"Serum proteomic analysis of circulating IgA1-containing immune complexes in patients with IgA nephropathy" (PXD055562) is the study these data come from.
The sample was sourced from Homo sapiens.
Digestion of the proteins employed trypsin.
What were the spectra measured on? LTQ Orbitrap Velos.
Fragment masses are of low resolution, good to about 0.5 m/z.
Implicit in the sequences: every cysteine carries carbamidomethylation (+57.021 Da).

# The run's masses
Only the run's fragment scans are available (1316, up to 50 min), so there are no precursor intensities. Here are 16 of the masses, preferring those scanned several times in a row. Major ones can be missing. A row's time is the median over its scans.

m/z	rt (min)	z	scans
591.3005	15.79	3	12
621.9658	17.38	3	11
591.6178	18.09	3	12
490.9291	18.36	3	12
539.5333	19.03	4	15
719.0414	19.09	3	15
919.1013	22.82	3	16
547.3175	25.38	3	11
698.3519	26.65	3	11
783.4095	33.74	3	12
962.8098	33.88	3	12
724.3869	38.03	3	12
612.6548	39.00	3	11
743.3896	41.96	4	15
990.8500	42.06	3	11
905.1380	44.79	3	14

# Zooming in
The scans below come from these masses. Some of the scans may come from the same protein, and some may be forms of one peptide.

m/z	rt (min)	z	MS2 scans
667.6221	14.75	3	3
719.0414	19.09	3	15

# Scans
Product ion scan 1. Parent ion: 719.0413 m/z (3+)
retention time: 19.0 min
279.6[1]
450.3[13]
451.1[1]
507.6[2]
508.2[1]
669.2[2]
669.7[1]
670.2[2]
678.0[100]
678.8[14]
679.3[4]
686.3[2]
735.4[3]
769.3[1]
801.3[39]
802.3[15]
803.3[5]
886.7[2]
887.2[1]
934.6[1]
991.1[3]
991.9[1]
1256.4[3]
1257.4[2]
Marked peaks:
507.6	y8^2
678.0	y11^2
686.3	b6
735.4	y12^2
801.3	b7
802.3	b7 isotope
991.1	b17^2
1256.4	b11
Proposed peptides:
- IIRSSEDPNEDIVERNIR: secure

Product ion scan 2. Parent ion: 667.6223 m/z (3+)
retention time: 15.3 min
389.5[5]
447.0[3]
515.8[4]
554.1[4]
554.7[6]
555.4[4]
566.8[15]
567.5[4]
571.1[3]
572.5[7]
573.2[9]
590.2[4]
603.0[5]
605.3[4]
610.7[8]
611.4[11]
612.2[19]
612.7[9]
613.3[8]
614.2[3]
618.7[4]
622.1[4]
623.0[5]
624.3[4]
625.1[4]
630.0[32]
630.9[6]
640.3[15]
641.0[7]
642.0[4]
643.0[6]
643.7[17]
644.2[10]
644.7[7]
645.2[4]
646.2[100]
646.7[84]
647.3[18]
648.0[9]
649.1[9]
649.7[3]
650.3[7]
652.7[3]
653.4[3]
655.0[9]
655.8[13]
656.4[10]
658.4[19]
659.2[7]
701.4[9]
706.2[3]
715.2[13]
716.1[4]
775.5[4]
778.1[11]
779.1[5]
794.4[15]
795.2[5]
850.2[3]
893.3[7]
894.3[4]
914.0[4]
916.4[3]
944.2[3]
Marked peaks:
573.2	y4-NH3
590.2	y4
612.2	b10^2
630.0	y15^3
643.7	y10^2
701.4	y11^2
715.2	b6
716.1	b6 isotope
778.1	y6
779.1	y6 isotope
794.4	y12^2
893.3	y7
894.3	y7 isotope
Proposed peptides:
- IGDQWDKQHDMGHMM(ox)R: uncertain
- IGDQWDKQHDMGHM(ox)MR: uncertain
The site of the modification is ambiguous.

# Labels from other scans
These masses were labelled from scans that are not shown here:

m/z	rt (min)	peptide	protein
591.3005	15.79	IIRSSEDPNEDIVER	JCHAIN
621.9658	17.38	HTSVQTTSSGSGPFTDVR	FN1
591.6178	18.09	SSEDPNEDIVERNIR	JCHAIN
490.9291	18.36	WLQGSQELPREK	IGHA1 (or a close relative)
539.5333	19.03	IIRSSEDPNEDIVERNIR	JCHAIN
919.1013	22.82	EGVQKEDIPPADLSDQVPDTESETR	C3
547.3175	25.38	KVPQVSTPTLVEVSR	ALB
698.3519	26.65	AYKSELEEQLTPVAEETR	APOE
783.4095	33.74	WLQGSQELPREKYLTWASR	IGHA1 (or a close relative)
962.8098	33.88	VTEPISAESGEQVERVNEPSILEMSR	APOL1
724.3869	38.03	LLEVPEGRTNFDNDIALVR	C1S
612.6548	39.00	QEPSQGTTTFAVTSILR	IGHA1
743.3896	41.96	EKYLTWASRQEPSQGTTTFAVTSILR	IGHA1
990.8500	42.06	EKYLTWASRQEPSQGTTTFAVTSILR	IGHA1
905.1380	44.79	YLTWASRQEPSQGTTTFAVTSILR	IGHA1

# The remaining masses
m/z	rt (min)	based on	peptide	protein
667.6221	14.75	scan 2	IGDQWDKQHDMGHMM(ox)R (site uncertain)	FN1
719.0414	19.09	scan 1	IIRSSEDPNEDIVERNIR	JCHAIN